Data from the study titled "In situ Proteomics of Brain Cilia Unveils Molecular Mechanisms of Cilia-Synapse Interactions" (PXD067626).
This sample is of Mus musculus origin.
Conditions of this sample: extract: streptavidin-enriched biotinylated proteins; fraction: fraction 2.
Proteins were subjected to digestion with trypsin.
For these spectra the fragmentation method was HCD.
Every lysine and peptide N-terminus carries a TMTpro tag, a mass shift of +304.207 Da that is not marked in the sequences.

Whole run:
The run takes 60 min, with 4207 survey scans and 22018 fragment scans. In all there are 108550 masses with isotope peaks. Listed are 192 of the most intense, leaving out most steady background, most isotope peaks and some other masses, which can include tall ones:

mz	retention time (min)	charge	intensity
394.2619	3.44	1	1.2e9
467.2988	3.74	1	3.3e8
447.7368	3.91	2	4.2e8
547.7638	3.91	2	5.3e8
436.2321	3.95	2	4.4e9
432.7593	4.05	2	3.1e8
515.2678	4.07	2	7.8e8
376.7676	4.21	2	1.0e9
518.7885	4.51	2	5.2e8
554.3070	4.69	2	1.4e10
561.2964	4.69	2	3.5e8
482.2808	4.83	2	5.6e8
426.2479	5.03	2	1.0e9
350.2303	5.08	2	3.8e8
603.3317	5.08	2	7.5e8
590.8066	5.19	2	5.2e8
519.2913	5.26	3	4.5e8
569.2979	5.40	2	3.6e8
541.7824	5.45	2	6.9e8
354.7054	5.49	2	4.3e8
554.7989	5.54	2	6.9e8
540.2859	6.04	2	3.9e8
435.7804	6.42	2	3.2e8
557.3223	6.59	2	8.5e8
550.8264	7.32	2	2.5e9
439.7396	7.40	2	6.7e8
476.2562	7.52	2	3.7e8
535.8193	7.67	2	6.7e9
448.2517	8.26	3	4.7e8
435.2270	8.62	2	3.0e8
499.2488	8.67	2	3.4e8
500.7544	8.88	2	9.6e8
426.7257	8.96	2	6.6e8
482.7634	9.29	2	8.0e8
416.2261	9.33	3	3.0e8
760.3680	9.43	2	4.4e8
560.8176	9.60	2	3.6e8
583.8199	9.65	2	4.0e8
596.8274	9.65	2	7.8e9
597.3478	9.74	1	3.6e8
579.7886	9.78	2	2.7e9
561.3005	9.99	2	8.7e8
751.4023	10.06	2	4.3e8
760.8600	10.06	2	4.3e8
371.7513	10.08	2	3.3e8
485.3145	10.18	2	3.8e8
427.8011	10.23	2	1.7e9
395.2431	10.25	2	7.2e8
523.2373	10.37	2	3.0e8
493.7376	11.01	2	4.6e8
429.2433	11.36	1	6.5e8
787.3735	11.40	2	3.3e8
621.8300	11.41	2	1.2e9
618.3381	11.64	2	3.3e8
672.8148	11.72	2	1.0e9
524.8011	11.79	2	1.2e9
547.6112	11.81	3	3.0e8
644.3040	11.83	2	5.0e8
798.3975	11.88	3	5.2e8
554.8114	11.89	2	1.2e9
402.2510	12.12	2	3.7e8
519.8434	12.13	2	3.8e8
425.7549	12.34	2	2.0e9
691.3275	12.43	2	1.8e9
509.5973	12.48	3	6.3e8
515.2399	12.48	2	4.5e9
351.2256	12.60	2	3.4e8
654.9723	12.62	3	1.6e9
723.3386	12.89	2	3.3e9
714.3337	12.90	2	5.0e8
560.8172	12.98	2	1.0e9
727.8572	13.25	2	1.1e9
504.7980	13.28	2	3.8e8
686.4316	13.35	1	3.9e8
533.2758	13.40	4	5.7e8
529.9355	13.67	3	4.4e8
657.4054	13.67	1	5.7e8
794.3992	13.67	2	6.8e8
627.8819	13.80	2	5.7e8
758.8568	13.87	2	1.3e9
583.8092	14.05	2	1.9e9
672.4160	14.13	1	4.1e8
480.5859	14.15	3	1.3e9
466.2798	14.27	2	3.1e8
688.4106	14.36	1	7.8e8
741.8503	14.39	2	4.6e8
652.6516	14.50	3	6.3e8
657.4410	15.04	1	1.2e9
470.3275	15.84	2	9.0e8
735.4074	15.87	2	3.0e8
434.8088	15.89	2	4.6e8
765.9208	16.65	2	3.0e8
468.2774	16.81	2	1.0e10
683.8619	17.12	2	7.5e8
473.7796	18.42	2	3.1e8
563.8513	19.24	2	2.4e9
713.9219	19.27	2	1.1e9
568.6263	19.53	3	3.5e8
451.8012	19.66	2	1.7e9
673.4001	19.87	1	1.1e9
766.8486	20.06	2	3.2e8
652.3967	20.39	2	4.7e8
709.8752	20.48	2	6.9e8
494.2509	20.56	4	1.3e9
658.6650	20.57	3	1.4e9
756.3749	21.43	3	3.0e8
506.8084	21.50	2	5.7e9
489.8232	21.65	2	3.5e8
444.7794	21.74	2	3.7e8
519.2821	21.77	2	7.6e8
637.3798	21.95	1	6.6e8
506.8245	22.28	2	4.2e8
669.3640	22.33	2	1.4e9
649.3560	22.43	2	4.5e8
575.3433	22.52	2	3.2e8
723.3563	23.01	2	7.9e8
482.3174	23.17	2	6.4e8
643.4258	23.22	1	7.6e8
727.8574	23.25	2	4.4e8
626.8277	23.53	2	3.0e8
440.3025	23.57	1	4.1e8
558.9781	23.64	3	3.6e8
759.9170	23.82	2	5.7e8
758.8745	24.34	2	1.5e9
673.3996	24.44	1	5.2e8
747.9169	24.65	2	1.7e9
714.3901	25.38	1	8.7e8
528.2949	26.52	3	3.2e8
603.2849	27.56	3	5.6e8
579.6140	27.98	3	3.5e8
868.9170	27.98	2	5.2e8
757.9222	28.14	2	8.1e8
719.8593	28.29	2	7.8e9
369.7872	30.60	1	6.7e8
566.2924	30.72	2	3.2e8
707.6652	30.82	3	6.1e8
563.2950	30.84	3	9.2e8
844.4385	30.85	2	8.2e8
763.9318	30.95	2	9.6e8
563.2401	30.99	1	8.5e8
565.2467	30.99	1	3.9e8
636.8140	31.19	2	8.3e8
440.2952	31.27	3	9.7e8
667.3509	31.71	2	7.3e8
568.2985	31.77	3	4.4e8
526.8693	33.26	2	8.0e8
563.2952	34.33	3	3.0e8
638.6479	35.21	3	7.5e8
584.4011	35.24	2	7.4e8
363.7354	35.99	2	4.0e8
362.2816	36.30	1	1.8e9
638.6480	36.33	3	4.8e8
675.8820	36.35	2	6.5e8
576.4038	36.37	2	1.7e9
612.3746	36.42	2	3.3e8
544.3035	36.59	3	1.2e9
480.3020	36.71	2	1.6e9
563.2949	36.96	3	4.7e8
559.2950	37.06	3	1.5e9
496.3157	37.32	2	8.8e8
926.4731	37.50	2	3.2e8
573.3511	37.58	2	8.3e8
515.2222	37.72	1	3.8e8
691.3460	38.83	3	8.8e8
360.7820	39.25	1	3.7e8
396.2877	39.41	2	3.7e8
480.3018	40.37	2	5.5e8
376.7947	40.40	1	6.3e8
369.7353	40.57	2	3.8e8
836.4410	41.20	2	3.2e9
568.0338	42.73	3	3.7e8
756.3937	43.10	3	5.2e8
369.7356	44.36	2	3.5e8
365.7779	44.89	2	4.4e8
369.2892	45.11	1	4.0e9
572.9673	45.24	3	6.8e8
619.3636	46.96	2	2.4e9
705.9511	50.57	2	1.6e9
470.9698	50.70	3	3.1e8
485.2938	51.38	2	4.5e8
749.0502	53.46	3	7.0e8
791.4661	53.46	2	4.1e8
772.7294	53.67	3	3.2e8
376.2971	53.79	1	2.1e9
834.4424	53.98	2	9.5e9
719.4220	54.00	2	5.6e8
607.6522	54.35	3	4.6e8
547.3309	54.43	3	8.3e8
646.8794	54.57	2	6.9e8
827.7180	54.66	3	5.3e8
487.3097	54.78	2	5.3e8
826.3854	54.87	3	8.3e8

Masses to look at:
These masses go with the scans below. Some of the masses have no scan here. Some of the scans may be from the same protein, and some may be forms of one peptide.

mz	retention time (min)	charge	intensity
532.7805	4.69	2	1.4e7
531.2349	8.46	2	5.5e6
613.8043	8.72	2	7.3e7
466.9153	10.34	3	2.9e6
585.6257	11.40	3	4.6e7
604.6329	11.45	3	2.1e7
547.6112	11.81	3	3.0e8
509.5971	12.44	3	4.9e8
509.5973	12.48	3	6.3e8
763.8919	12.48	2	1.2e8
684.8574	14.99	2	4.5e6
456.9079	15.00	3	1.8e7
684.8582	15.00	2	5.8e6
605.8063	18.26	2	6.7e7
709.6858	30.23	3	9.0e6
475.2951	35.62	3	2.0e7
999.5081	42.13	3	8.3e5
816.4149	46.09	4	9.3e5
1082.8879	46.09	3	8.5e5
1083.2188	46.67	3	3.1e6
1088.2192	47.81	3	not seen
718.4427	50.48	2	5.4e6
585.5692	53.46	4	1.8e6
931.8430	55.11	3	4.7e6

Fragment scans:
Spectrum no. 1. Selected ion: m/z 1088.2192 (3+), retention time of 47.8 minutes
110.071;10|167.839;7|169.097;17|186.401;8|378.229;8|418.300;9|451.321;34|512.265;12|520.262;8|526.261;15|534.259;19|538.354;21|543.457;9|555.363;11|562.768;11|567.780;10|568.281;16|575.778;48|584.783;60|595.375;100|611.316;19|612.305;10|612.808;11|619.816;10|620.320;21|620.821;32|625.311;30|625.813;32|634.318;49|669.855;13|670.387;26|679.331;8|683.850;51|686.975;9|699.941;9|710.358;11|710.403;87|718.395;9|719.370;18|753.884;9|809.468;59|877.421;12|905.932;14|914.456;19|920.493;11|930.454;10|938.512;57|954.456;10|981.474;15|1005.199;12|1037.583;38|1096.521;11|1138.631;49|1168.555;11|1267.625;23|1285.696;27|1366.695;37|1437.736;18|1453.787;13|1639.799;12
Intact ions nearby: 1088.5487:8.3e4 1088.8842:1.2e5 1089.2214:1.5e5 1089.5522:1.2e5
Leading candidate: LHDEDH(ox)TVVASNNGPAFTVEVDGSK
Estimated probability: 70%
Source protein: Propionyl-CoA carboxylase alpha chain, mitochondrial (Pcca, Q91ZA3), if the peptide is right
Fragment assignments:
m/z 595.375: y(3)
m/z 710.403: y(4)
m/z 584.783: b(7)++
m/z 809.468: y(5)
m/z 938.512: y(6)
m/z 683.850: b(9)++
m/z 1138.631: y(8)
m/z 634.318: b(8)++
m/z 575.778: b(7)-H2O++
m/z 1037.583: y(7)
m/z 1366.695: b(9)
m/z 451.321: y(1)
m/z 625.813: b(8)-H2O++ 13C
m/z 625.311: b(8)-H2O++
m/z 1285.696: y(9)
m/z 670.387: b(3)
m/z 1267.625: b(8)
m/z 538.354: y(2)
m/z 914.456: b(5)
m/z 534.259: b(6)++
m/z 1437.736: b(10)
m/z 719.370: b(10)++
m/z 169.097: internal PA
m/z 1453.787: y(11)
m/z 555.363: b(2)
m/z 710.358: b(10)-H2O++
m/z 1168.555: b(7)
m/z 110.071: imm(H)
m/z 753.884: b(11)-H2O++
m/z 718.395: y(11)-H2O++
m/z 418.300: b(1)

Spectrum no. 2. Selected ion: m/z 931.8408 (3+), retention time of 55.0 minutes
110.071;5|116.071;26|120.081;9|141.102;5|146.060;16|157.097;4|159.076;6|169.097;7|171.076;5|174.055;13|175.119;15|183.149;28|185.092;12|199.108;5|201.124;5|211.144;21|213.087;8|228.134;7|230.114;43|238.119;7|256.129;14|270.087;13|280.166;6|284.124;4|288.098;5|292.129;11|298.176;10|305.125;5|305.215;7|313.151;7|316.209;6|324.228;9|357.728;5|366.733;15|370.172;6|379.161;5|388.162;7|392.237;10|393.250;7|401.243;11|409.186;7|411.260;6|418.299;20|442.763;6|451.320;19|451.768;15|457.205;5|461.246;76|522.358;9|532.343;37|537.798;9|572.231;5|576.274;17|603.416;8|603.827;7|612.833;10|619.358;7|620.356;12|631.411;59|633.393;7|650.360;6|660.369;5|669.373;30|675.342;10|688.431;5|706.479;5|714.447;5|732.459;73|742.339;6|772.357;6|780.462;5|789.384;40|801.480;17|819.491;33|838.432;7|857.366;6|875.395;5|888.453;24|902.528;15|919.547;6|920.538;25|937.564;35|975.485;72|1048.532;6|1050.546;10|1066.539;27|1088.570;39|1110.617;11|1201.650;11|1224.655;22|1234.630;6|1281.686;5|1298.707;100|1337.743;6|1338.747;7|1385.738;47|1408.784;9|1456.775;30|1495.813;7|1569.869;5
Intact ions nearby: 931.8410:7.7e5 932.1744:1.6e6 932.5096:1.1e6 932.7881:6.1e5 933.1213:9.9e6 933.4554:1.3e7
Leading candidate: LNVTSTW(kyn)NLASPLLSVNVDGTQR
Estimated probability: 90%
Source protein: Propionyl-CoA carboxylase alpha chain, mitochondrial (Pcca, Q91ZA3)
Fragment assignments:
m/z 1298.707: y(12)
m/z 461.246: y(4)
m/z 732.459: b(4)
m/z 975.485: y(9)
m/z 631.411: b(3)
m/z 1385.738: y(13)
m/z 230.114: internal TQ
m/z 789.384: y(7)
m/z 1088.570: y(10)
m/z 532.343: b(2)
m/z 819.491: b(5)
m/z 1456.775: y(14)
m/z 183.149: internal PL-CO
m/z 920.538: b(6)
m/z 888.453: y(8)
m/z 1224.655: b(8)
m/z 211.144: internal PL
m/z 418.299: b(1)
m/z 576.274: y(5)
m/z 801.480: b(5)-H2O
m/z 902.528: b(6)-H2O
m/z 175.119: y(1)
m/z 256.129: internal ASP
m/z 185.092: internal SP
m/z 292.129: internal TW(kyn)
m/z 1201.650: y(11)
m/z 1110.617: b(7)
m/z 298.176: internal SPL
m/z 675.342: y(6)
m/z 1408.784: b(10)
m/z 324.228: internal PLL
m/z 603.416: a(3)
m/z 1338.747: b(9) 13C
m/z 305.215: whole tag
m/z 228.134: internal NL
m/z 1495.813: b(11)
m/z 238.119: internal ASP-H2O
m/z 1337.743: b(9)
m/z 411.260: internal SPLL
m/z 159.076: internal AS
m/z 772.357: y(7)-NH3
m/z 280.166: internal SPL-H2O
m/z 1281.686: y(12)-NH3
m/z 1569.869: y(15)
m/z 305.125: internal W(kyn)N
m/z 714.447: b(4)-H2O
m/z 201.124: internal VT
m/z 379.161: internal STW(kyn)
m/z 157.097: internal SP-CO

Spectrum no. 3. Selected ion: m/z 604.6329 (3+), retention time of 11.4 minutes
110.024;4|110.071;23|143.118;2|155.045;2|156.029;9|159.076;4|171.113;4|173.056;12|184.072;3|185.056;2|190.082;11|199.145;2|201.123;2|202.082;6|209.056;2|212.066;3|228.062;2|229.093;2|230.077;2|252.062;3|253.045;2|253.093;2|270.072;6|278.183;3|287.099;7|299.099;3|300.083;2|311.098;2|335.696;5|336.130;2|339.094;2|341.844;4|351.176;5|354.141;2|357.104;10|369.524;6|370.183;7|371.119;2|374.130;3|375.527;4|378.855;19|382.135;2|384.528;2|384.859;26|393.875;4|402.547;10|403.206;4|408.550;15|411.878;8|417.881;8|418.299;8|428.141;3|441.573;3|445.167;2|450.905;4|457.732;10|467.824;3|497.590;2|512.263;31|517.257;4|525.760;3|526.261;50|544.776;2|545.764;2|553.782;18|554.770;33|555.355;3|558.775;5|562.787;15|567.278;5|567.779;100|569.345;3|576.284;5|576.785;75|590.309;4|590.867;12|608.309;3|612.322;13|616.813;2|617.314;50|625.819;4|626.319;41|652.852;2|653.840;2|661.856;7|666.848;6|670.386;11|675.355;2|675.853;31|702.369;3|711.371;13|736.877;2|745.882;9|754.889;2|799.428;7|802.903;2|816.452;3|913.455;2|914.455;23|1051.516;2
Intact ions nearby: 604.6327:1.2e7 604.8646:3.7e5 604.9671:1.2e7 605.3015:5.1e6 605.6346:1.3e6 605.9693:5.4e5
Leading candidate: LHDEDHTVVASNNG
Estimated probability: 99%
Source protein: Propionyl-CoA carboxylase alpha chain, mitochondrial (Pcca, Q91ZA3)
Fragment assignments:
m/z 567.779: b(7)-H2O++
m/z 576.785: b(7)++
m/z 617.314: b(8)-H2O++
m/z 526.261: b(6)++
m/z 626.319: b(8)++
m/z 675.853: b(9)++
m/z 914.455: b(5)
m/z 110.071: imm(H)
m/z 711.371: b(10)++
m/z 173.056: y(2)-NH3
m/z 670.386: b(3)
m/z 190.082: y(2)
m/z 457.732: b(5)++
m/z 745.882: b(11)-H2O++
m/z 418.299: b(1)
m/z 799.428: b(4)
m/z 287.099: y(3)-NH3
m/z 666.848: b(9)-H2O++
m/z 202.082: internal SN
m/z 335.696: b(3)++
m/z 517.257: b(6)-H2O++
m/z 159.076: internal AS
m/z 171.113: internal VA
m/z 278.183: b(2)++
m/z 374.130: y(4)-NH3
m/z 555.355: b(2)
m/z 702.369: b(10)-H2O++
m/z 184.072: internal SN-H2O
m/z 201.123: internal TV
m/z 143.118: internal VA-CO
m/z 1051.516: b(6)
m/z 445.167: y(5)-NH3
m/z 336.130: internal DHT-H2O
m/z 229.093: internal NN
m/z 382.135: internal HDE
m/z 754.889: b(11)++
m/z 199.145: internal VV
m/z 354.141: internal DHT
m/z 253.093: internal HD
m/z 802.903: b(12)-H2O++

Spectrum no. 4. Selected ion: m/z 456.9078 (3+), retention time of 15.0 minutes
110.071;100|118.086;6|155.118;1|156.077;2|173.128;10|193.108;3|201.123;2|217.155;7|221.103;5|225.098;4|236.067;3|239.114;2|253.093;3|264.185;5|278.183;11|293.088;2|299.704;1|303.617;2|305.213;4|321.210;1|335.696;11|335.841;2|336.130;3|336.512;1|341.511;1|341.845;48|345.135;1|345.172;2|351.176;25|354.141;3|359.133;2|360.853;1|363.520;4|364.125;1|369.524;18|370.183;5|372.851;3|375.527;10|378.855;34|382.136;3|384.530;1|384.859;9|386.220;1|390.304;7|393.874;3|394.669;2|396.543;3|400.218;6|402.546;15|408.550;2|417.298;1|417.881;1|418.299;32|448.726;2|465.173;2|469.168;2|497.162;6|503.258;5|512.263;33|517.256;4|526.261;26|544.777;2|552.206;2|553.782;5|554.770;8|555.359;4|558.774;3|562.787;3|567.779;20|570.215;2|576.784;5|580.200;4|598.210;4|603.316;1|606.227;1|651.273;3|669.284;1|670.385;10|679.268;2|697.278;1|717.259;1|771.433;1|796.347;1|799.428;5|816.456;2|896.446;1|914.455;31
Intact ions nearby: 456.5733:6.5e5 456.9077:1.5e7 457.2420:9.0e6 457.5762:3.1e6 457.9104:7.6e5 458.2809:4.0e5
Compared with scan 3, the neutral mass is about 443.18 Da lighter. Recurring here: that scan's b(2), b(2)++, b(3), b(3)++, b(4), b(5), b(6)++ and b(7)++.
Leading candidate: LHDEDHTVV
Estimated probability: 99%
Source protein: Propionyl-CoA carboxylase alpha chain, mitochondrial (Pcca, Q91ZA3)
Fragment assignments:
m/z 110.071: imm(H)
m/z 418.299: b(1)
m/z 914.455: b(5)
m/z 526.261: b(6)++
m/z 567.779: b(7)-H2O++
m/z 335.696: b(3)++
m/z 278.183: b(2)++
m/z 173.128: internal TV-CO
m/z 670.385: b(3)
m/z 390.304: a(1)
m/z 217.155: y(2)
m/z 400.218: b(4)++
m/z 118.086: y(1)
m/z 497.162: internal HDED
m/z 799.428: b(4)
m/z 576.784: b(7)++
m/z 221.103: internal HT-H2O
m/z 305.213: whole tag
m/z 225.098: internal HD-CO
m/z 517.256: b(6)-H2O++
m/z 555.359: b(2)
m/z 253.093: internal HD
m/z 336.130: internal DHT-H2O
m/z 382.136: internal HDE
m/z 354.141: internal DHT
m/z 201.123: internal TV
m/z 448.726: b(5)-H2O++
m/z 239.114: internal HT
m/z 796.347: y(7)-H2O
m/z 896.446: b(5)-H2O
m/z 364.125: internal HDE-H2O
m/z 771.433: a(4)

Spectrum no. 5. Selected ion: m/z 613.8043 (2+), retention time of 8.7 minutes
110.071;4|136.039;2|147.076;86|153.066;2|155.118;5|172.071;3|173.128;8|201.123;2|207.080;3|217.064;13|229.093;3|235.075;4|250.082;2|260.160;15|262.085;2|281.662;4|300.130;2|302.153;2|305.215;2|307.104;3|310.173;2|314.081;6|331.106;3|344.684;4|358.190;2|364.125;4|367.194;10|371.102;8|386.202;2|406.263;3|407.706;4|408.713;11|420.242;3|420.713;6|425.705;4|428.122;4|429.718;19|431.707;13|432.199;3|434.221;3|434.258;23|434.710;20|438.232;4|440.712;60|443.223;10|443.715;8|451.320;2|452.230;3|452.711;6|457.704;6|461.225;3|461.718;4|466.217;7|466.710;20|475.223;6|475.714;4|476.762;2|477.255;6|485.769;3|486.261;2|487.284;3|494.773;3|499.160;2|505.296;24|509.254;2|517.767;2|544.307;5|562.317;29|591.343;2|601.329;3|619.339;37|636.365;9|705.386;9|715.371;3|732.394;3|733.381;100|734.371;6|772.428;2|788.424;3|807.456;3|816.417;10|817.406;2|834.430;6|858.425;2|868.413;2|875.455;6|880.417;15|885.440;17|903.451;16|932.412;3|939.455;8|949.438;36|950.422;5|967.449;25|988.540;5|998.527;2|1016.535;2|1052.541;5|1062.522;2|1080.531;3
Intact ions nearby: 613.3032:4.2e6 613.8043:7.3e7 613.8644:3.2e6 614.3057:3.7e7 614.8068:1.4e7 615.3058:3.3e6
Leading candidate: EAGGNM(ox)SIQ
Estimated probability: 99%
Source protein: Propionyl-CoA carboxylase alpha chain, mitochondrial (Pcca, Q91ZA3)
Fragment assignments:
m/z 733.381: b(5)
m/z 147.076: y(1)
m/z 619.339: b(4)
m/z 949.438: b(7)-H2O
m/z 562.317: b(3)
m/z 967.449: b(7)
m/z 505.296: b(2)
m/z 434.258: b(1)
m/z 903.451: b(7)-CH4SO
m/z 880.417: b(6)
m/z 260.160: y(2)
m/z 217.064: internal M(ox)S-H2O
m/z 816.417: b(6)-CH4SO
m/z 705.386: a(5)
m/z 173.128: internal SI-CO
m/z 939.455: a(7)
m/z 950.422: b(7)-NH3
m/z 544.307: b(3)-H2O
m/z 1052.541: a(8)
m/z 235.075: internal M(ox)S
m/z 601.329: b(4)-H2O
m/z 229.093: internal GGN
m/z 715.371: b(5)-H2O
m/z 487.284: b(2)-H2O
m/z 172.071: internal GN
m/z 406.263: a(1)
m/z 1080.531: b(8)
m/z 207.080: internal M(ox)S-CO
m/z 262.085: internal NM(ox)
m/z 305.215: whole tag
m/z 201.123: internal SI
m/z 1062.522: b(8)-H2O
m/z 300.130: internal AGGN
m/z 591.343: a(4)
m/z 1016.535: b(8)-CH4SO

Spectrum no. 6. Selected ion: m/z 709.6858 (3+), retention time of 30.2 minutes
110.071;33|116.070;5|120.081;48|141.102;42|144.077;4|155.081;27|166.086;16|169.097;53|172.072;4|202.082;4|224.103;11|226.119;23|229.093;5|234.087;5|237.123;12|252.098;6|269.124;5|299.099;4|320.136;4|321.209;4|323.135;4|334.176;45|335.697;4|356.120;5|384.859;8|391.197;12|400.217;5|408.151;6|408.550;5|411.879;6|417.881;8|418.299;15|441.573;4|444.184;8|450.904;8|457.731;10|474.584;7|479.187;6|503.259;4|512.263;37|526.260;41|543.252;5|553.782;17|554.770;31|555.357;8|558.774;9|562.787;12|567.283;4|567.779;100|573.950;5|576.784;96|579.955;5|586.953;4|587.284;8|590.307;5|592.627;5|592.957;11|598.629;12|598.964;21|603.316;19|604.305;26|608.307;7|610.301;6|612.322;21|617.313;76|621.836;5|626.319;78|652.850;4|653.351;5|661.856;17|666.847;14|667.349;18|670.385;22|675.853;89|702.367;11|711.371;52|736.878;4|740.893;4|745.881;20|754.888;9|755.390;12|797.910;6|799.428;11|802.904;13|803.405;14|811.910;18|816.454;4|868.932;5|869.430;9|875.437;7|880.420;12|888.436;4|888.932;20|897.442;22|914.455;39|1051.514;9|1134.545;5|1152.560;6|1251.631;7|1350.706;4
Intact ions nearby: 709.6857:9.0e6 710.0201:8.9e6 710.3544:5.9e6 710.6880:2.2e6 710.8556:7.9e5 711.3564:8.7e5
Relative to scan 3, the neutral mass is about 315.16 Da heavier. The peaks in common include scan 3's b(5)++, b(6), b(6)++, b(7)++, b(8)++, b(9)++, b(10)++ and b(11)++.
Leading candidate: LHDEDHTVVASNNGPAF
Estimated probability: 99%
Source protein: Propionyl-CoA carboxylase alpha chain, mitochondrial (Pcca, Q91ZA3)
Fragment assignments:
m/z 567.779: b(7)-H2O++
m/z 576.784: b(7)++
m/z 675.853: b(9)++
m/z 626.319: b(8)++
m/z 617.313: b(8)-H2O++
m/z 169.097: internal PA
m/z 711.371: b(10)++
m/z 120.081: imm(F)
m/z 334.176: y(3)
m/z 141.102: internal PA-CO
m/z 526.260: b(6)++
m/z 914.455: b(5)
m/z 110.071: imm(H)
m/z 155.081: internal GP
m/z 226.119: internal GPA
m/z 670.385: b(3)
m/z 897.442: b(14)++
m/z 888.932: b(14)-NH3++
m/z 745.881: b(11)-H2O++
m/z 811.910: b(12)++
m/z 667.349: b(9)-H2O++ 13C
m/z 166.086: y(1)
m/z 418.299: b(1)
m/z 803.405: b(12)-H2O++ 13C
m/z 666.847: b(9)-H2O++
m/z 802.904: b(12)-H2O++
m/z 755.390: b(11)++ 13C
m/z 237.123: y(2)
m/z 391.197: y(4)
m/z 702.367: b(10)-H2O++
m/z 799.428: b(4)
m/z 457.731: b(5)++
m/z 869.430: b(13)++ 13C
m/z 754.888: b(11)++
m/z 1051.514: b(6)
m/z 555.357: b(2)
m/z 1251.631: b(8)
m/z 1152.560: b(7)
m/z 269.124: internal NGP
m/z 868.932: b(13)++
m/z 400.217: b(4)++
m/z 229.093: internal NN
m/z 1134.545: b(7)-H2O
m/z 335.697: b(3)++
m/z 1350.706: b(9)
m/z 144.077: internal NG-CO
m/z 202.082: internal SN
m/z 172.072: internal NG
m/z 888.436: b(14)-H2O++

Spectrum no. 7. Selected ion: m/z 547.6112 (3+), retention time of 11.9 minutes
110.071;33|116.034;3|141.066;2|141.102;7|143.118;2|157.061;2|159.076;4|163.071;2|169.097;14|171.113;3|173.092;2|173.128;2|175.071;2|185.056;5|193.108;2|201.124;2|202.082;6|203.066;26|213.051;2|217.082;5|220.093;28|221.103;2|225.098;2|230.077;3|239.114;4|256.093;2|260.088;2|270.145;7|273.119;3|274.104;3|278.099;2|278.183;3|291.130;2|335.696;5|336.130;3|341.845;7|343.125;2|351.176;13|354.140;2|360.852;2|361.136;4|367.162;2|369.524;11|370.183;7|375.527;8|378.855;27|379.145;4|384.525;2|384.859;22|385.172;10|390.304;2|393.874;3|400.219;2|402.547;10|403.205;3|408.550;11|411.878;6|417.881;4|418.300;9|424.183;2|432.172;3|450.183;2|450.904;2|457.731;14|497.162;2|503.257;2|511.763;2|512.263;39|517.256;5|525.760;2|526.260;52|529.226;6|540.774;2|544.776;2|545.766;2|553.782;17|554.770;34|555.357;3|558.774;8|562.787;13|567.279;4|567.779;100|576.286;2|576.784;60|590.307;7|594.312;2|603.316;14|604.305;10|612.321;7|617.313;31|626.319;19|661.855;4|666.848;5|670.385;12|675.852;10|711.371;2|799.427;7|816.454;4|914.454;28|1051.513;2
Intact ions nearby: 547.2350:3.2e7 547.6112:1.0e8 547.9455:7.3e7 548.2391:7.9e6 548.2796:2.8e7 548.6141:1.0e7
Compared with scan 3, the neutral mass is about 171.07 Da lighter. Shared peaks include scan 3's b(5), b(5)++, b(6), b(6)++, b(7)++, b(8)++, b(9)++ and b(10)++.
Leading candidate: LHDEDHTVVASN
Estimated probability: 99%
Source protein: Propionyl-CoA carboxylase alpha chain, mitochondrial (Pcca, Q91ZA3)
Fragment assignments:
m/z 567.779: b(7)-H2O++
m/z 576.784: b(7)++
m/z 526.260: b(6)++
m/z 110.071: imm(H)
m/z 617.313: b(8)-H2O++
m/z 220.093: y(2)
m/z 914.454: b(5)
m/z 203.066: y(2)-NH3
m/z 626.319: b(8)++
m/z 457.731: b(5)++
m/z 670.385: b(3)
m/z 675.852: b(9)++
m/z 418.300: b(1)
m/z 799.427: b(4)
m/z 202.082: y(2)-H2O
m/z 517.256: b(6)-H2O++
m/z 335.696: b(3)++
m/z 666.848: b(9)-H2O++
m/z 159.076: internal AS
m/z 239.114: internal HT
m/z 278.183: b(2)++
m/z 171.113: internal VA
m/z 273.119: y(3)-H2O
m/z 274.104: y(3)-NH3
m/z 116.034: y(1)-NH3
m/z 555.357: b(2)
m/z 336.130: internal DHT-H2O
m/z 291.130: y(3)
m/z 143.118: internal VA-CO
m/z 221.103: internal HT-H2O
m/z 497.162: internal HDED
m/z 711.371: b(10)++
m/z 1051.513: b(6)
m/z 173.128: internal TV-CO
m/z 201.124: internal TV
m/z 400.219: b(4)++
m/z 141.066: internal AS-H2O
m/z 390.304: a(1)
m/z 354.140: internal DHT

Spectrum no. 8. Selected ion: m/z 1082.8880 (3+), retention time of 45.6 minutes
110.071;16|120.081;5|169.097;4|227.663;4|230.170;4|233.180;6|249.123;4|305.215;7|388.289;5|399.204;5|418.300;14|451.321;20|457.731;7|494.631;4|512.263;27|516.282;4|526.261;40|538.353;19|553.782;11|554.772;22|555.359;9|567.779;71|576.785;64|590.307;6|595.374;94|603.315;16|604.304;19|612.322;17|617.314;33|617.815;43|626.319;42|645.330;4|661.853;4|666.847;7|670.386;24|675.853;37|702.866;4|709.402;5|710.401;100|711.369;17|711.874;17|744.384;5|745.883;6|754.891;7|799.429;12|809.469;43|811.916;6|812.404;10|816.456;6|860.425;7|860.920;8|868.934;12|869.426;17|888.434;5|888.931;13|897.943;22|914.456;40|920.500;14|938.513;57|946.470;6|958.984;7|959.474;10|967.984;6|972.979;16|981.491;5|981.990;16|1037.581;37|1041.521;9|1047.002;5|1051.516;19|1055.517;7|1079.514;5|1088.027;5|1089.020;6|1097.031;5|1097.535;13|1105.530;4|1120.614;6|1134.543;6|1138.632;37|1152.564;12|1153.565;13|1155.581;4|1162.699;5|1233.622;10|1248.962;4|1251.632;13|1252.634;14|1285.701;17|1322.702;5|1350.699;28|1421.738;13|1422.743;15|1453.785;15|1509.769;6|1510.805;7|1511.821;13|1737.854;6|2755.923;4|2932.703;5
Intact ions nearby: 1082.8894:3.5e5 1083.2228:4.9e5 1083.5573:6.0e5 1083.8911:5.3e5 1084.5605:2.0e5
Compared with scan 6, the neutral mass is about 1119.61 Da heavier. Recurring here: scan 6's b(8), b(8)++, b(9), b(9)++, b(10)++, b(11)++, b(12)++ and b(13)++. Shifted by that mass: that scan's y(1) to 1285.701 (y(9) here), y(3) to 1453.785 (y(11) here), y(4) to 1510.805 (y(12) here).
Leading candidate: LHDEDHTVVASNNGPAFTVEVDGSK
Estimated probability: 99%
Source protein: Propionyl-CoA carboxylase alpha chain, mitochondrial (Pcca, Q91ZA3)
Fragment assignments:
m/z 710.401: y(4)
m/z 595.374: y(3)
m/z 567.779: b(7)-H2O++
m/z 576.785: b(7)++
m/z 938.513: y(6)
m/z 617.815: b(8)-H2O++ 13C
m/z 809.469: y(5)
m/z 626.319: b(8)++
m/z 526.261: b(6)++
m/z 914.456: b(5)
m/z 675.853: b(9)++
m/z 1037.581: y(7)
m/z 1138.632: y(8)
m/z 617.314: b(8)-H2O++
m/z 1350.699: b(9)
m/z 670.386: b(3)
m/z 451.321: y(1)
m/z 1051.516: b(6)
m/z 538.353: y(2)
m/z 711.874: b(10)++ 13C
m/z 711.369: b(10)++
m/z 1285.701: y(9)
m/z 972.979: b(16)-NH3++
m/z 110.071: imm(H)
m/z 1453.785: y(11)
m/z 1422.743: b(10) 13C
m/z 1252.634: b(8) 13C
m/z 418.300: b(1)
m/z 920.500: y(6)-H2O
m/z 1511.821: y(12) 13C
m/z 888.931: b(14)-NH3++
m/z 1251.632: b(8)
m/z 1153.565: b(7) 13C
m/z 1421.738: b(10)
m/z 868.934: b(13)++
m/z 1152.564: b(7)
m/z 799.429: b(4)
m/z 1233.622: b(8)-H2O
m/z 555.359: b(2)
m/z 860.920: b(13)-NH3++ 13C
m/z 305.215: whole tag
m/z 1510.805: y(12)
m/z 754.891: b(11)++
m/z 860.425: b(13)-NH3++
m/z 457.731: b(5)++
m/z 666.847: b(9)-H2O++
m/z 811.916: b(12)++
m/z 745.883: b(11)-H2O++
m/z 1120.614: y(8)-H2O
m/z 1134.543: b(7)-H2O
m/z 888.434: b(14)-H2O++
m/z 1322.702: a(9)
m/z 981.491: b(16)++
m/z 1097.031: b(18)-NH3++
m/z 120.081: imm(F)
m/z 516.282: internal PAFTV
m/z 169.097: internal PA
m/z 645.330: internal PAFTVE
m/z 249.123: internal FT

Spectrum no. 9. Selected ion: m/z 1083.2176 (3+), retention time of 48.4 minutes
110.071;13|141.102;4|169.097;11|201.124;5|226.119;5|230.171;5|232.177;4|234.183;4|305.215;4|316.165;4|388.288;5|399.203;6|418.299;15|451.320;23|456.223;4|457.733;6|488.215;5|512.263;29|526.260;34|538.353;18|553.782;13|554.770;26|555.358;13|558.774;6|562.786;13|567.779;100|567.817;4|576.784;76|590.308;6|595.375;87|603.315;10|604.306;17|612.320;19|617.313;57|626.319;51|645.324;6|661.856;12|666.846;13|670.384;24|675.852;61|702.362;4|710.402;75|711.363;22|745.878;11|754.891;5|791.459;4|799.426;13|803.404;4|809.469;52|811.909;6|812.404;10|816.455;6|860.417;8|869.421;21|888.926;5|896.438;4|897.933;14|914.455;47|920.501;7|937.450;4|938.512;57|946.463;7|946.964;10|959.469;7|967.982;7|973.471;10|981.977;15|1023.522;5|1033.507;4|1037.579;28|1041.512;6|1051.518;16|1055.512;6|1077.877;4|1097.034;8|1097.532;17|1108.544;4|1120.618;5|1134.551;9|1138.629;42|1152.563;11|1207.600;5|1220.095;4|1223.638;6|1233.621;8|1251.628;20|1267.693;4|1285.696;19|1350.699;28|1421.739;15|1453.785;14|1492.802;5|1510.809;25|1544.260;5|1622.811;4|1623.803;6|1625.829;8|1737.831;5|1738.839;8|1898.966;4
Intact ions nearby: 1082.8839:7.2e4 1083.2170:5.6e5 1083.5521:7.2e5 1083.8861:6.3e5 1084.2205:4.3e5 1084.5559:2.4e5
Against scan 8, the neutral mass is about 0.99 Da heavier. Shared peaks include scan 8's y(4), y(5), y(6), y(7), y(8), y(9), y(11) and y(12). Moved by the same mass, divided by the ion's charge: scan 8's b(13)++ to 869.421, b(16)++ to 981.977.
Leading candidate: LHDEDHTVVASNN(deam)GPAFTVEVDGSK
Estimated probability: 98%
Source protein: Propionyl-CoA carboxylase alpha chain, mitochondrial (Pcca, Q91ZA3)
Fragment assignments:
m/z 567.779: b(7)-H2O++
m/z 595.375: y(3)
m/z 576.784: b(7)++
m/z 710.402: y(4)
m/z 675.852: b(9)++
m/z 938.512: y(6)
m/z 617.313: b(8)-H2O++
m/z 809.469: y(5)
m/z 626.319: b(8)++
m/z 914.455: b(5)
m/z 1138.629: y(8)
m/z 526.260: b(6)++
m/z 1350.699: b(9)
m/z 1037.579: y(7)
m/z 1510.809: y(12)
m/z 670.384: b(3)
m/z 451.320: y(1)
m/z 869.421: b(13)++
m/z 1251.628: b(8)
m/z 1285.696: y(9)
m/z 538.353: y(2)
m/z 1097.532: b(18)-NH3++
m/z 1051.518: b(6)
m/z 981.977: b(16)++
m/z 418.299: b(1)
m/z 1421.739: b(10)
m/z 897.933: b(14)++
m/z 1453.785: y(11)
m/z 110.071: imm(H)
m/z 799.426: b(4)
m/z 555.358: b(2)
m/z 666.846: b(9)-H2O++
m/z 745.878: b(11)-H2O++
m/z 1152.563: b(7)
m/z 169.097: internal PA
m/z 812.404: b(12)++ 13C
m/z 973.471: b(16)-NH3++
m/z 946.964: b(15)++ 13C
m/z 1134.551: b(7)-H2O
m/z 1625.829: y(13)
m/z 1233.621: b(8)-H2O
m/z 860.417: b(13)-H2O++
m/z 1738.839: b(13) 13C
m/z 1097.034: b(18)-H2O++
m/z 920.501: y(6)-H2O
m/z 946.463: b(15)++
m/z 1623.803: b(12) 13C
m/z 1055.512: b(17)++
m/z 1223.638: a(8)
m/z 811.909: b(12)++
m/z 645.324: internal PAFTVE
m/z 457.733: b(5)++
m/z 1120.618: y(8)-H2O
m/z 1737.831: b(13)
m/z 201.124: internal TV
m/z 1023.522: a(6)
m/z 888.926: b(14)-H2O++
m/z 1492.802: y(12)-H2O
m/z 226.119: internal GPA
m/z 754.891: b(11)++
m/z 803.404: b(12)-NH3++
m/z 1622.811: b(12)
m/z 305.215: whole tag
m/z 791.459: y(5)-H2O
m/z 1267.693: y(9)-H2O
m/z 702.362: b(10)-H2O++
m/z 141.102: internal PA-CO
m/z 896.438: b(5)-H2O
m/z 1220.095: b(20)++
m/z 1033.507: b(6)-H2O
m/z 937.450: b(15)-H2O++
m/z 316.165: internal PAF

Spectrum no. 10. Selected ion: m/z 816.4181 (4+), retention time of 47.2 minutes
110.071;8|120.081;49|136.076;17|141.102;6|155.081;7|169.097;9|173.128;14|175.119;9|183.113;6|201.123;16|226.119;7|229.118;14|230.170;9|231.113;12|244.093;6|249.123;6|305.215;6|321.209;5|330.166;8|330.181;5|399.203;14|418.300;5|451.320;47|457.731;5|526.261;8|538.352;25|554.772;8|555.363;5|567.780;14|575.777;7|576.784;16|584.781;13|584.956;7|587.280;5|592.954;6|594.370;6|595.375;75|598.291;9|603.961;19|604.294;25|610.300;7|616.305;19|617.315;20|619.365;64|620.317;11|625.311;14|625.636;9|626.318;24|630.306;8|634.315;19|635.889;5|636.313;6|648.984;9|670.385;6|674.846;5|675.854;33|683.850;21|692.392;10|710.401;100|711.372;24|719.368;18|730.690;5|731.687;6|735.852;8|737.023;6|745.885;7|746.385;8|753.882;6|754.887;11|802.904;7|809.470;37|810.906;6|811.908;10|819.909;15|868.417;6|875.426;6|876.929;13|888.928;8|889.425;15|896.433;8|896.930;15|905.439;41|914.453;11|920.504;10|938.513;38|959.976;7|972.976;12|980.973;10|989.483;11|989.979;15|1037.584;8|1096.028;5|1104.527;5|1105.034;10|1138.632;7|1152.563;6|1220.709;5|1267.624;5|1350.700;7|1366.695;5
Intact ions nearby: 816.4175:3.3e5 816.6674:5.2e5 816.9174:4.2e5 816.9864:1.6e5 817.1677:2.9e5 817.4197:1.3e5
Leading candidate: unidentified

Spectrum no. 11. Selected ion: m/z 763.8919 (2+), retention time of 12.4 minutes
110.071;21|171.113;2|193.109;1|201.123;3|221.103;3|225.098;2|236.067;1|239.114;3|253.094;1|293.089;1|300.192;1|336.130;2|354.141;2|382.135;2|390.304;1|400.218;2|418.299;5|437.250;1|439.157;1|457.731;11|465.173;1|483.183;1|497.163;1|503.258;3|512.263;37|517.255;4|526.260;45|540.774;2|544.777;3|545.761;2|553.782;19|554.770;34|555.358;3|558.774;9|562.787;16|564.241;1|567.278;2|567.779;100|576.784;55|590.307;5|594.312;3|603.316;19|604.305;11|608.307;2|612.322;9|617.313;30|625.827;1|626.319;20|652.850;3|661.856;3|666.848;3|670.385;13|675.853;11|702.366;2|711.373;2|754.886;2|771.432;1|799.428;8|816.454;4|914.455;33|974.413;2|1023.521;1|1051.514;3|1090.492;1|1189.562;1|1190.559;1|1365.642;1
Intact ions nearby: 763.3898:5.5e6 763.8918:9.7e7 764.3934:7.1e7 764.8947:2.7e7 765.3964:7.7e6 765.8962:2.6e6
Relative to scan 7, this peptide measures about 114.04 Da lighter. Recurring here: that scan's b(5), b(5)++, b(6), b(6)++, b(7)++, b(8)++, b(9)++ and b(10)++.
Leading candidate: LHDEDHTVVAS
Estimated probability: 99%
Source protein: Propionyl-CoA carboxylase alpha chain, mitochondrial (Pcca, Q91ZA3)
Fragment assignments:
m/z 567.779: b(7)-H2O++
m/z 576.784: b(7)++
m/z 526.260: b(6)++
m/z 914.455: b(5)
m/z 617.313: b(8)-H2O++
m/z 110.071: imm(H)
m/z 626.319: b(8)++
m/z 670.385: b(3)
m/z 675.853: b(9)++
m/z 457.731: b(5)++
m/z 799.428: b(4)
m/z 418.299: b(1)
m/z 517.255: b(6)-H2O++
m/z 1051.514: b(6)
m/z 555.358: b(2)
m/z 201.123: internal TV
m/z 239.114: internal HT
m/z 221.103: internal HT-H2O
m/z 666.848: b(9)-H2O++
m/z 711.373: b(10)++
m/z 336.130: internal DHT-H2O
m/z 382.135: internal HDE
m/z 354.141: internal DHT
m/z 225.098: internal HD-CO
m/z 171.113: internal VA
m/z 754.886: precursor-H2O++
m/z 702.366: b(10)-H2O++
m/z 300.192: internal TVV
m/z 390.304: a(1)
m/z 1023.521: a(6)
m/z 253.094: internal HD
m/z 771.432: a(4)
m/z 497.163: internal HDED
m/z 437.250: internal HTVV
m/z 483.183: internal EDHT

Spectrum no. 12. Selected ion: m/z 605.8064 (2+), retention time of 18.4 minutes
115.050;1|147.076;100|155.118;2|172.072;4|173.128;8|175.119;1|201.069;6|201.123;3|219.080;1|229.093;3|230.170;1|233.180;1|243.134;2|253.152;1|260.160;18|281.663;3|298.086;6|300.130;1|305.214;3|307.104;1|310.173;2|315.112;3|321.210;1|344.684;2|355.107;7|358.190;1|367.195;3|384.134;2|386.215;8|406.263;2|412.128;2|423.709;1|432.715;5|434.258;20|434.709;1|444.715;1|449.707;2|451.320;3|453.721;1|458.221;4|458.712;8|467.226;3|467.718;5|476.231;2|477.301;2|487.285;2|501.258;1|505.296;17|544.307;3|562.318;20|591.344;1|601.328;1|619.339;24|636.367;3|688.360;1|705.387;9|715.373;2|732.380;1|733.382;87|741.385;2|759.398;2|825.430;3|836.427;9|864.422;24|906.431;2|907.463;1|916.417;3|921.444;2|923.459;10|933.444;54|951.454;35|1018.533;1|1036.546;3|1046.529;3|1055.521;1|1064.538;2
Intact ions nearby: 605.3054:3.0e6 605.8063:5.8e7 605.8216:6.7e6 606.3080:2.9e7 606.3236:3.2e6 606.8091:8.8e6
Relative to scan 5, this peptide measures about 16.00 Da lighter. The peaks in common include scan 5's b(1), b(2), b(3), b(4), b(5), y(1) and y(2). Shifted by that mass: that scan's b(6) to 864.422, b(7) to 951.454, b(8) to 1064.538.
Leading candidate: EAGGNMSIQ
Estimated probability: 99%
Source protein: Propionyl-CoA carboxylase alpha chain, mitochondrial (Pcca, Q91ZA3)
Fragment assignments:
m/z 147.076: y(1)
m/z 733.382: b(5)
m/z 933.444: b(7)-H2O
m/z 951.454: b(7)
m/z 864.422: b(6)
m/z 619.339: b(4)
m/z 562.318: b(3)
m/z 434.258: b(1)
m/z 260.160: y(2)
m/z 505.296: b(2)
m/z 923.459: a(7)
m/z 836.427: a(6)
m/z 705.387: a(5)
m/z 173.128: internal SI-CO
m/z 201.069: internal MS-H2O
m/z 172.072: internal GN
m/z 1046.529: b(8)-H2O
m/z 1036.546: a(8)
m/z 229.093: internal GGN
m/z 544.307: b(3)-H2O
m/z 305.214: whole tag
m/z 201.123: internal SI
m/z 1064.538: b(8)
m/z 487.285: b(2)-H2O
m/z 406.263: a(1)
m/z 243.134: y(2)-NH3
m/z 477.301: a(2)
m/z 715.373: b(5)-H2O
m/z 219.080: internal MS
m/z 300.130: internal AGGN
m/z 591.344: a(4)
m/z 601.328: b(4)-H2O
m/z 115.050: internal GG

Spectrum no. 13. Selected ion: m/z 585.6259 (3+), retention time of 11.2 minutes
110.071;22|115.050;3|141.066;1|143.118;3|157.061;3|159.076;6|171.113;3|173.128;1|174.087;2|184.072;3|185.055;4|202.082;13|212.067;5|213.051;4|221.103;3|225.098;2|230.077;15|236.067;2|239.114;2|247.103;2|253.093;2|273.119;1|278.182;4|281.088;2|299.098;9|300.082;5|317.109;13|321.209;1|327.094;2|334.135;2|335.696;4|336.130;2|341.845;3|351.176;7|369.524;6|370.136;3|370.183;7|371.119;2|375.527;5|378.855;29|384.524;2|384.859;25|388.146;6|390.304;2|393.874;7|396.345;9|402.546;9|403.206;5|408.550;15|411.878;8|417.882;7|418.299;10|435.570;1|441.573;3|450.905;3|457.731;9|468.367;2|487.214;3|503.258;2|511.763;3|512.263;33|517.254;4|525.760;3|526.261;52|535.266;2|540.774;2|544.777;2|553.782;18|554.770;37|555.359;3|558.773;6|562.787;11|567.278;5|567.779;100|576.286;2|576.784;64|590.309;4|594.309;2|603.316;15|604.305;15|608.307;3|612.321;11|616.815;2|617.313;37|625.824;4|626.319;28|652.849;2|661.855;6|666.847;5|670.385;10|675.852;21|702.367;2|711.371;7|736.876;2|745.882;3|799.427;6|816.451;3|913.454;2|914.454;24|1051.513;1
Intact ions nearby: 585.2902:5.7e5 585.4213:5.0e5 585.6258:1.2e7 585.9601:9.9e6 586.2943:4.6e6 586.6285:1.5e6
Relative to scan 3, the neutral mass is about 57.02 Da lighter. Shared peaks include scan 3's b(5), b(5)++, b(6), b(6)++, b(7)++, b(8)++, b(9)++ and b(10)++.
Leading candidate: LHDEDHTVVASNN
Estimated probability: 99%
Source protein: Propionyl-CoA carboxylase alpha chain, mitochondrial (Pcca, Q91ZA3)
Fragment assignments:
m/z 567.779: b(7)-H2O++
m/z 576.784: b(7)++
m/z 526.261: b(6)++
m/z 617.313: b(8)-H2O++
m/z 626.319: b(8)++
m/z 914.454: b(5)
m/z 110.071: imm(H)
m/z 675.852: b(9)++
m/z 230.077: y(2)-NH3
m/z 603.316: y(6)
m/z 202.082: internal SN
m/z 317.109: y(3)-NH3
m/z 670.385: b(3)
m/z 418.299: b(1)
m/z 457.731: b(5)++
m/z 711.371: b(10)++
m/z 799.427: b(4)
m/z 159.076: internal AS
m/z 388.146: y(4)-NH3
m/z 666.847: b(9)-H2O++
m/z 335.696: b(3)++
m/z 278.182: b(2)++
m/z 517.254: b(6)-H2O++
m/z 171.113: internal VA
m/z 745.882: b(11)-H2O++
m/z 184.072: internal SN-H2O
m/z 115.050: y(1)-H2O
m/z 555.359: b(2)
m/z 487.214: y(5)-NH3
m/z 221.103: internal HT-H2O
m/z 143.118: internal VA-CO
m/z 702.367: b(10)-H2O++
m/z 239.114: internal HT
m/z 247.103: y(2)
m/z 390.304: a(1)
m/z 253.093: internal HD
m/z 334.135: y(3)
m/z 225.098: internal HD-CO
m/z 174.087: internal SN-CO
m/z 1051.513: b(6)
m/z 141.066: internal AS-H2O
m/z 273.119: internal ASN

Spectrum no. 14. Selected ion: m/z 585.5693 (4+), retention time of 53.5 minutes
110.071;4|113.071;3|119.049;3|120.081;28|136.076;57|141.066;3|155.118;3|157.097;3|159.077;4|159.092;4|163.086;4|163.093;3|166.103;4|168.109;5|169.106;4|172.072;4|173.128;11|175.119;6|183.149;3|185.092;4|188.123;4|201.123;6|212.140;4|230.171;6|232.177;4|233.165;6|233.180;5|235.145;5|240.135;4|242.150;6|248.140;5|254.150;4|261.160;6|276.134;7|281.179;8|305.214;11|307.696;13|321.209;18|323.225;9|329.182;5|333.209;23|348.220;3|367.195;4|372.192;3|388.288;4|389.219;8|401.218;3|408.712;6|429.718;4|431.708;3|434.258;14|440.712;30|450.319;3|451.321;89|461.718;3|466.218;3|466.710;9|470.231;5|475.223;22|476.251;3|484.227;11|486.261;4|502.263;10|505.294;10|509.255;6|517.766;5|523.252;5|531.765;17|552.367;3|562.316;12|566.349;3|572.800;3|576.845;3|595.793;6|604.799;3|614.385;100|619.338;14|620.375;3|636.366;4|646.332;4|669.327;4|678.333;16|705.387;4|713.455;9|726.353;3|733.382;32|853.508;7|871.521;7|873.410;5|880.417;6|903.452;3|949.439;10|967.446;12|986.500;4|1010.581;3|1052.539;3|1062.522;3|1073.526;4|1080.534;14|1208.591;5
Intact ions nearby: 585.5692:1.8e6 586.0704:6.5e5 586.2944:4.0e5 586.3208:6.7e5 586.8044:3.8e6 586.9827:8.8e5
Against scan 5, the neutral mass is about 1112.65 Da heavier. Shared peaks include scan 5's b(1), b(2), b(3), b(4), b(5), b(6), b(7) and b(8).
Leading candidate: EAGGNM(ox)SIQFLGTVYK
Estimated probability: 99%
Source protein: Propionyl-CoA carboxylase alpha chain, mitochondrial (Pcca, Q91ZA3)
Fragment assignments:
m/z 614.385: y(2)
m/z 451.321: y(1)
m/z 136.076: imm(Y)
m/z 733.382: b(5)
m/z 120.081: imm(F)
m/z 619.338: b(4)
m/z 434.258: b(1)
m/z 1080.534: b(8)
m/z 307.696: y(2)++
m/z 562.316: b(3)
m/z 967.446: b(7)
m/z 305.214: whole tag
m/z 173.128: internal SI-CO
m/z 505.294: b(2)
m/z 949.439: b(7)-H2O
m/z 713.455: y(3)
m/z 389.219: internal IQF
m/z 276.134: internal QF
m/z 853.508: y(5)-H2O
m/z 871.521: y(5)
m/z 233.165: internal FL-CO
m/z 880.417: b(6)
m/z 261.160: internal FL
m/z 242.150: internal IQ
m/z 201.123: internal SI
m/z 329.182: internal SIQ
m/z 248.140: internal QF-CO
m/z 1208.591: b(9)
m/z 705.387: a(5)
m/z 159.077: internal GT
m/z 172.072: internal GN
m/z 141.066: internal GT-H2O
m/z 1062.522: b(8)-H2O
m/z 476.251: internal SIQF
m/z 1052.539: a(8)
m/z 903.452: b(7)-CH4SO

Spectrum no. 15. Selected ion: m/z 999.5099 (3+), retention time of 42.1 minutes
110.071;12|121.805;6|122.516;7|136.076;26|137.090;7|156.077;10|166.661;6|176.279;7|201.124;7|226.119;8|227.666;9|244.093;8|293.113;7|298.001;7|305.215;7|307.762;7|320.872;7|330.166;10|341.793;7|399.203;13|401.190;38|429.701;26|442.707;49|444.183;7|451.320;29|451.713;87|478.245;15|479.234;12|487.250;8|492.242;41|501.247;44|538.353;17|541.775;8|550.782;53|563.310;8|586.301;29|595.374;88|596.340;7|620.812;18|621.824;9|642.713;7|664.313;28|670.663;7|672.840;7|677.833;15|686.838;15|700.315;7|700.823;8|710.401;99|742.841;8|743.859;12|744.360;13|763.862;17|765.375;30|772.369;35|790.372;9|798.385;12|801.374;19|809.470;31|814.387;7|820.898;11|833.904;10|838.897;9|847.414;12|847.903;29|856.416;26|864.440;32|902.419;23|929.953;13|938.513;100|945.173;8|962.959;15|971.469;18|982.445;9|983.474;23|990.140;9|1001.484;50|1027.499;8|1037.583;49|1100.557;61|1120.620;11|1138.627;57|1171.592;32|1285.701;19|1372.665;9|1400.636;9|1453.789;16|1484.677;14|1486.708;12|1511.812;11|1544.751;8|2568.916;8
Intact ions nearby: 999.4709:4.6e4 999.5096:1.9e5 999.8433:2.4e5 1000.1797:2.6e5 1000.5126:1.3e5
Relative to scan 8, the neutral mass is about 250.13 Da lighter. The peaks in common include that scan's y(3), y(4), y(5), y(6), y(7), y(8), y(9) and y(11). Shifted by that mass, divided by the ion's charge: that scan's b(5) to 664.313 (b(3) here), b(6) to 801.374 (b(4) here), b(6)++ to 401.190 (b(4)++ here), b(7) to 902.419 (b(5) here), b(7)++ to 451.713 (b(5)++ here).
Leading candidate: DEDHTVVASNNGPAFTVEVDGSK
Estimated probability: 99%
Source protein: Propionyl-CoA carboxylase alpha chain, mitochondrial (Pcca, Q91ZA3)
Fragment assignments:
m/z 938.513: y(6)
m/z 710.401: y(4)
m/z 595.374: y(3)
m/z 451.713: b(5)++
m/z 1100.557: b(7)
m/z 1138.627: y(8)
m/z 550.782: b(7)++
m/z 1001.484: b(6)
m/z 1037.583: y(7)
m/z 442.707: b(5)-H2O++
m/z 501.247: b(6)++
m/z 492.242: b(6)-H2O++
m/z 401.190: b(4)++
m/z 772.369: b(12)++
m/z 1171.592: b(8)
m/z 809.470: y(5)
m/z 586.301: b(8)++
m/z 451.320: y(1)
m/z 847.903: b(14)-NH3++
m/z 664.313: b(3)
m/z 856.416: b(14)++
m/z 902.419: b(5)
m/z 983.474: b(6)-H2O
m/z 801.374: b(4)
m/z 1285.701: y(9)
m/z 620.812: b(9)-H2O++
m/z 971.469: b(16)-H2O++
m/z 763.862: b(12)-NH3++
m/z 538.353: y(2)
m/z 1453.789: y(11)
m/z 686.838: b(10)++
m/z 677.833: b(10)-H2O++
m/z 929.953: b(15)++
m/z 744.360: b(11)++ 13C
m/z 847.414: b(14)-H2O++
m/z 1486.708: b(11)
m/z 110.071: imm(H)
m/z 743.859: b(11)++
m/z 1120.620: y(8)-H2O
m/z 820.898: b(13)++
m/z 330.166: internal TVE
m/z 1372.665: b(10)
m/z 541.775: b(7)-H2O++
m/z 226.119: internal GPA
m/z 201.124: internal TV
m/z 305.215: whole tag

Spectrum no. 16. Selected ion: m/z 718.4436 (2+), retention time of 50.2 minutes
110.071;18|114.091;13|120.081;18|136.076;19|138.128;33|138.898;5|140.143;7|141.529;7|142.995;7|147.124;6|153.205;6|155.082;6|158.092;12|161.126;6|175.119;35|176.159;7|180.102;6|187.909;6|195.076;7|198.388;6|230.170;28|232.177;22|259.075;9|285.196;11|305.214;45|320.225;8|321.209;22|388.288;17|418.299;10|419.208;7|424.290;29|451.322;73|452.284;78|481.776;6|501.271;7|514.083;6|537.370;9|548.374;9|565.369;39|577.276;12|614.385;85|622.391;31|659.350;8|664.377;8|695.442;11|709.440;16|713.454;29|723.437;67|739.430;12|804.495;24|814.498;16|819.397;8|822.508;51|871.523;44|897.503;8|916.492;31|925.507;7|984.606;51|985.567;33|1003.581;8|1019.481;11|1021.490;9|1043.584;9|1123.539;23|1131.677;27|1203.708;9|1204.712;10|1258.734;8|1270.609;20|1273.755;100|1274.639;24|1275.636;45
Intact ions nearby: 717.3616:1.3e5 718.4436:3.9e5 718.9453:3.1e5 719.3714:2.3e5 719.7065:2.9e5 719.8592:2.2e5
Compared with scan 14, the neutral mass is about 903.38 Da lighter. Recurring here: that scan's y(1), y(2), y(3) and y(5).
Leading candidate: FLGTVYK
Estimated probability: 99%
Source protein: Propionyl-CoA carboxylase alpha chain, mitochondrial (Pcca, Q91ZA3)
Fragment assignments:
m/z 614.385: y(2)
m/z 452.284: b(1)
m/z 451.322: y(1)
m/z 723.437: b(4)
m/z 822.508: b(5)
m/z 984.606: y(6)
m/z 305.214: whole tag
m/z 871.523: y(5)
m/z 565.369: b(2)
m/z 985.567: b(6)
m/z 622.391: b(3)
m/z 424.290: a(1)
m/z 713.454: y(3)
m/z 804.495: b(5)-H2O
m/z 136.076: imm(Y)
m/z 120.081: imm(F)
m/z 814.498: y(4)
m/z 709.440: precursor-H2O++
m/z 695.442: y(3)-H2O
m/z 537.370: a(2)

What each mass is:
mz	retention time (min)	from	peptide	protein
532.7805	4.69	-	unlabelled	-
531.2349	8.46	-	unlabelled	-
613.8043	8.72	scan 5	EAGGNM(ox)SIQ	Pcca
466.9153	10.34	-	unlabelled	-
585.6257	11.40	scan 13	LHDEDHTVVASNN	Pcca
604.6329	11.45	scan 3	LHDEDHTVVASNNG	Pcca
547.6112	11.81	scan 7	LHDEDHTVVASN	Pcca
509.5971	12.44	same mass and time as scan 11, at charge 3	LHDEDHTVVAS	Pcca
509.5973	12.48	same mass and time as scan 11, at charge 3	LHDEDHTVVAS	Pcca
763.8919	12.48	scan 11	LHDEDHTVVAS	Pcca
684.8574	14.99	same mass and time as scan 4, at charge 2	LHDEDHTVV	Pcca
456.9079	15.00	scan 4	LHDEDHTVV	Pcca
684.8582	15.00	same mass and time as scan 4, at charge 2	LHDEDHTVV	Pcca
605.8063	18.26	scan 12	EAGGNMSIQ	Pcca
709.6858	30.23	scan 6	LHDEDHTVVASNNGPAF	Pcca
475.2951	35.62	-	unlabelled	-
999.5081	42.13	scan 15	DEDHTVVASNNGPAFTVEVDGSK	Pcca
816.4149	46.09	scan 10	unlabelled	-
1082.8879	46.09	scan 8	LHDEDHTVVASNNGPAFTVEVDGSK	Pcca
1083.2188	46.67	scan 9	LHDEDHTVVASNN(deam)GPAFTVEVDGSK	Pcca
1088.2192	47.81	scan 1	LHDEDH(ox)TVVASNNGPAFTVEVDGSK (uncertain)	Pcca, if the peptide is right
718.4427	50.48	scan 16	FLGTVYK	Pcca
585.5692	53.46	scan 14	EAGGNM(ox)SIQFLGTVYK	Pcca
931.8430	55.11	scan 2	LNVTSTW(kyn)NLASPLLSVNVDGTQR	Pcca

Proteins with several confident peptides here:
- Scans 2, 3, 4, 5, 6, 7, 8, 9, 11, 12, 13, 14, 15 and 16: 12 peptides of Propionyl-CoA carboxylase alpha chain, mitochondrial (Pcca, Q91ZA3). These scans cover residues 561-608 and 616-631 of its 724 residues. Scan 1 may belong here too.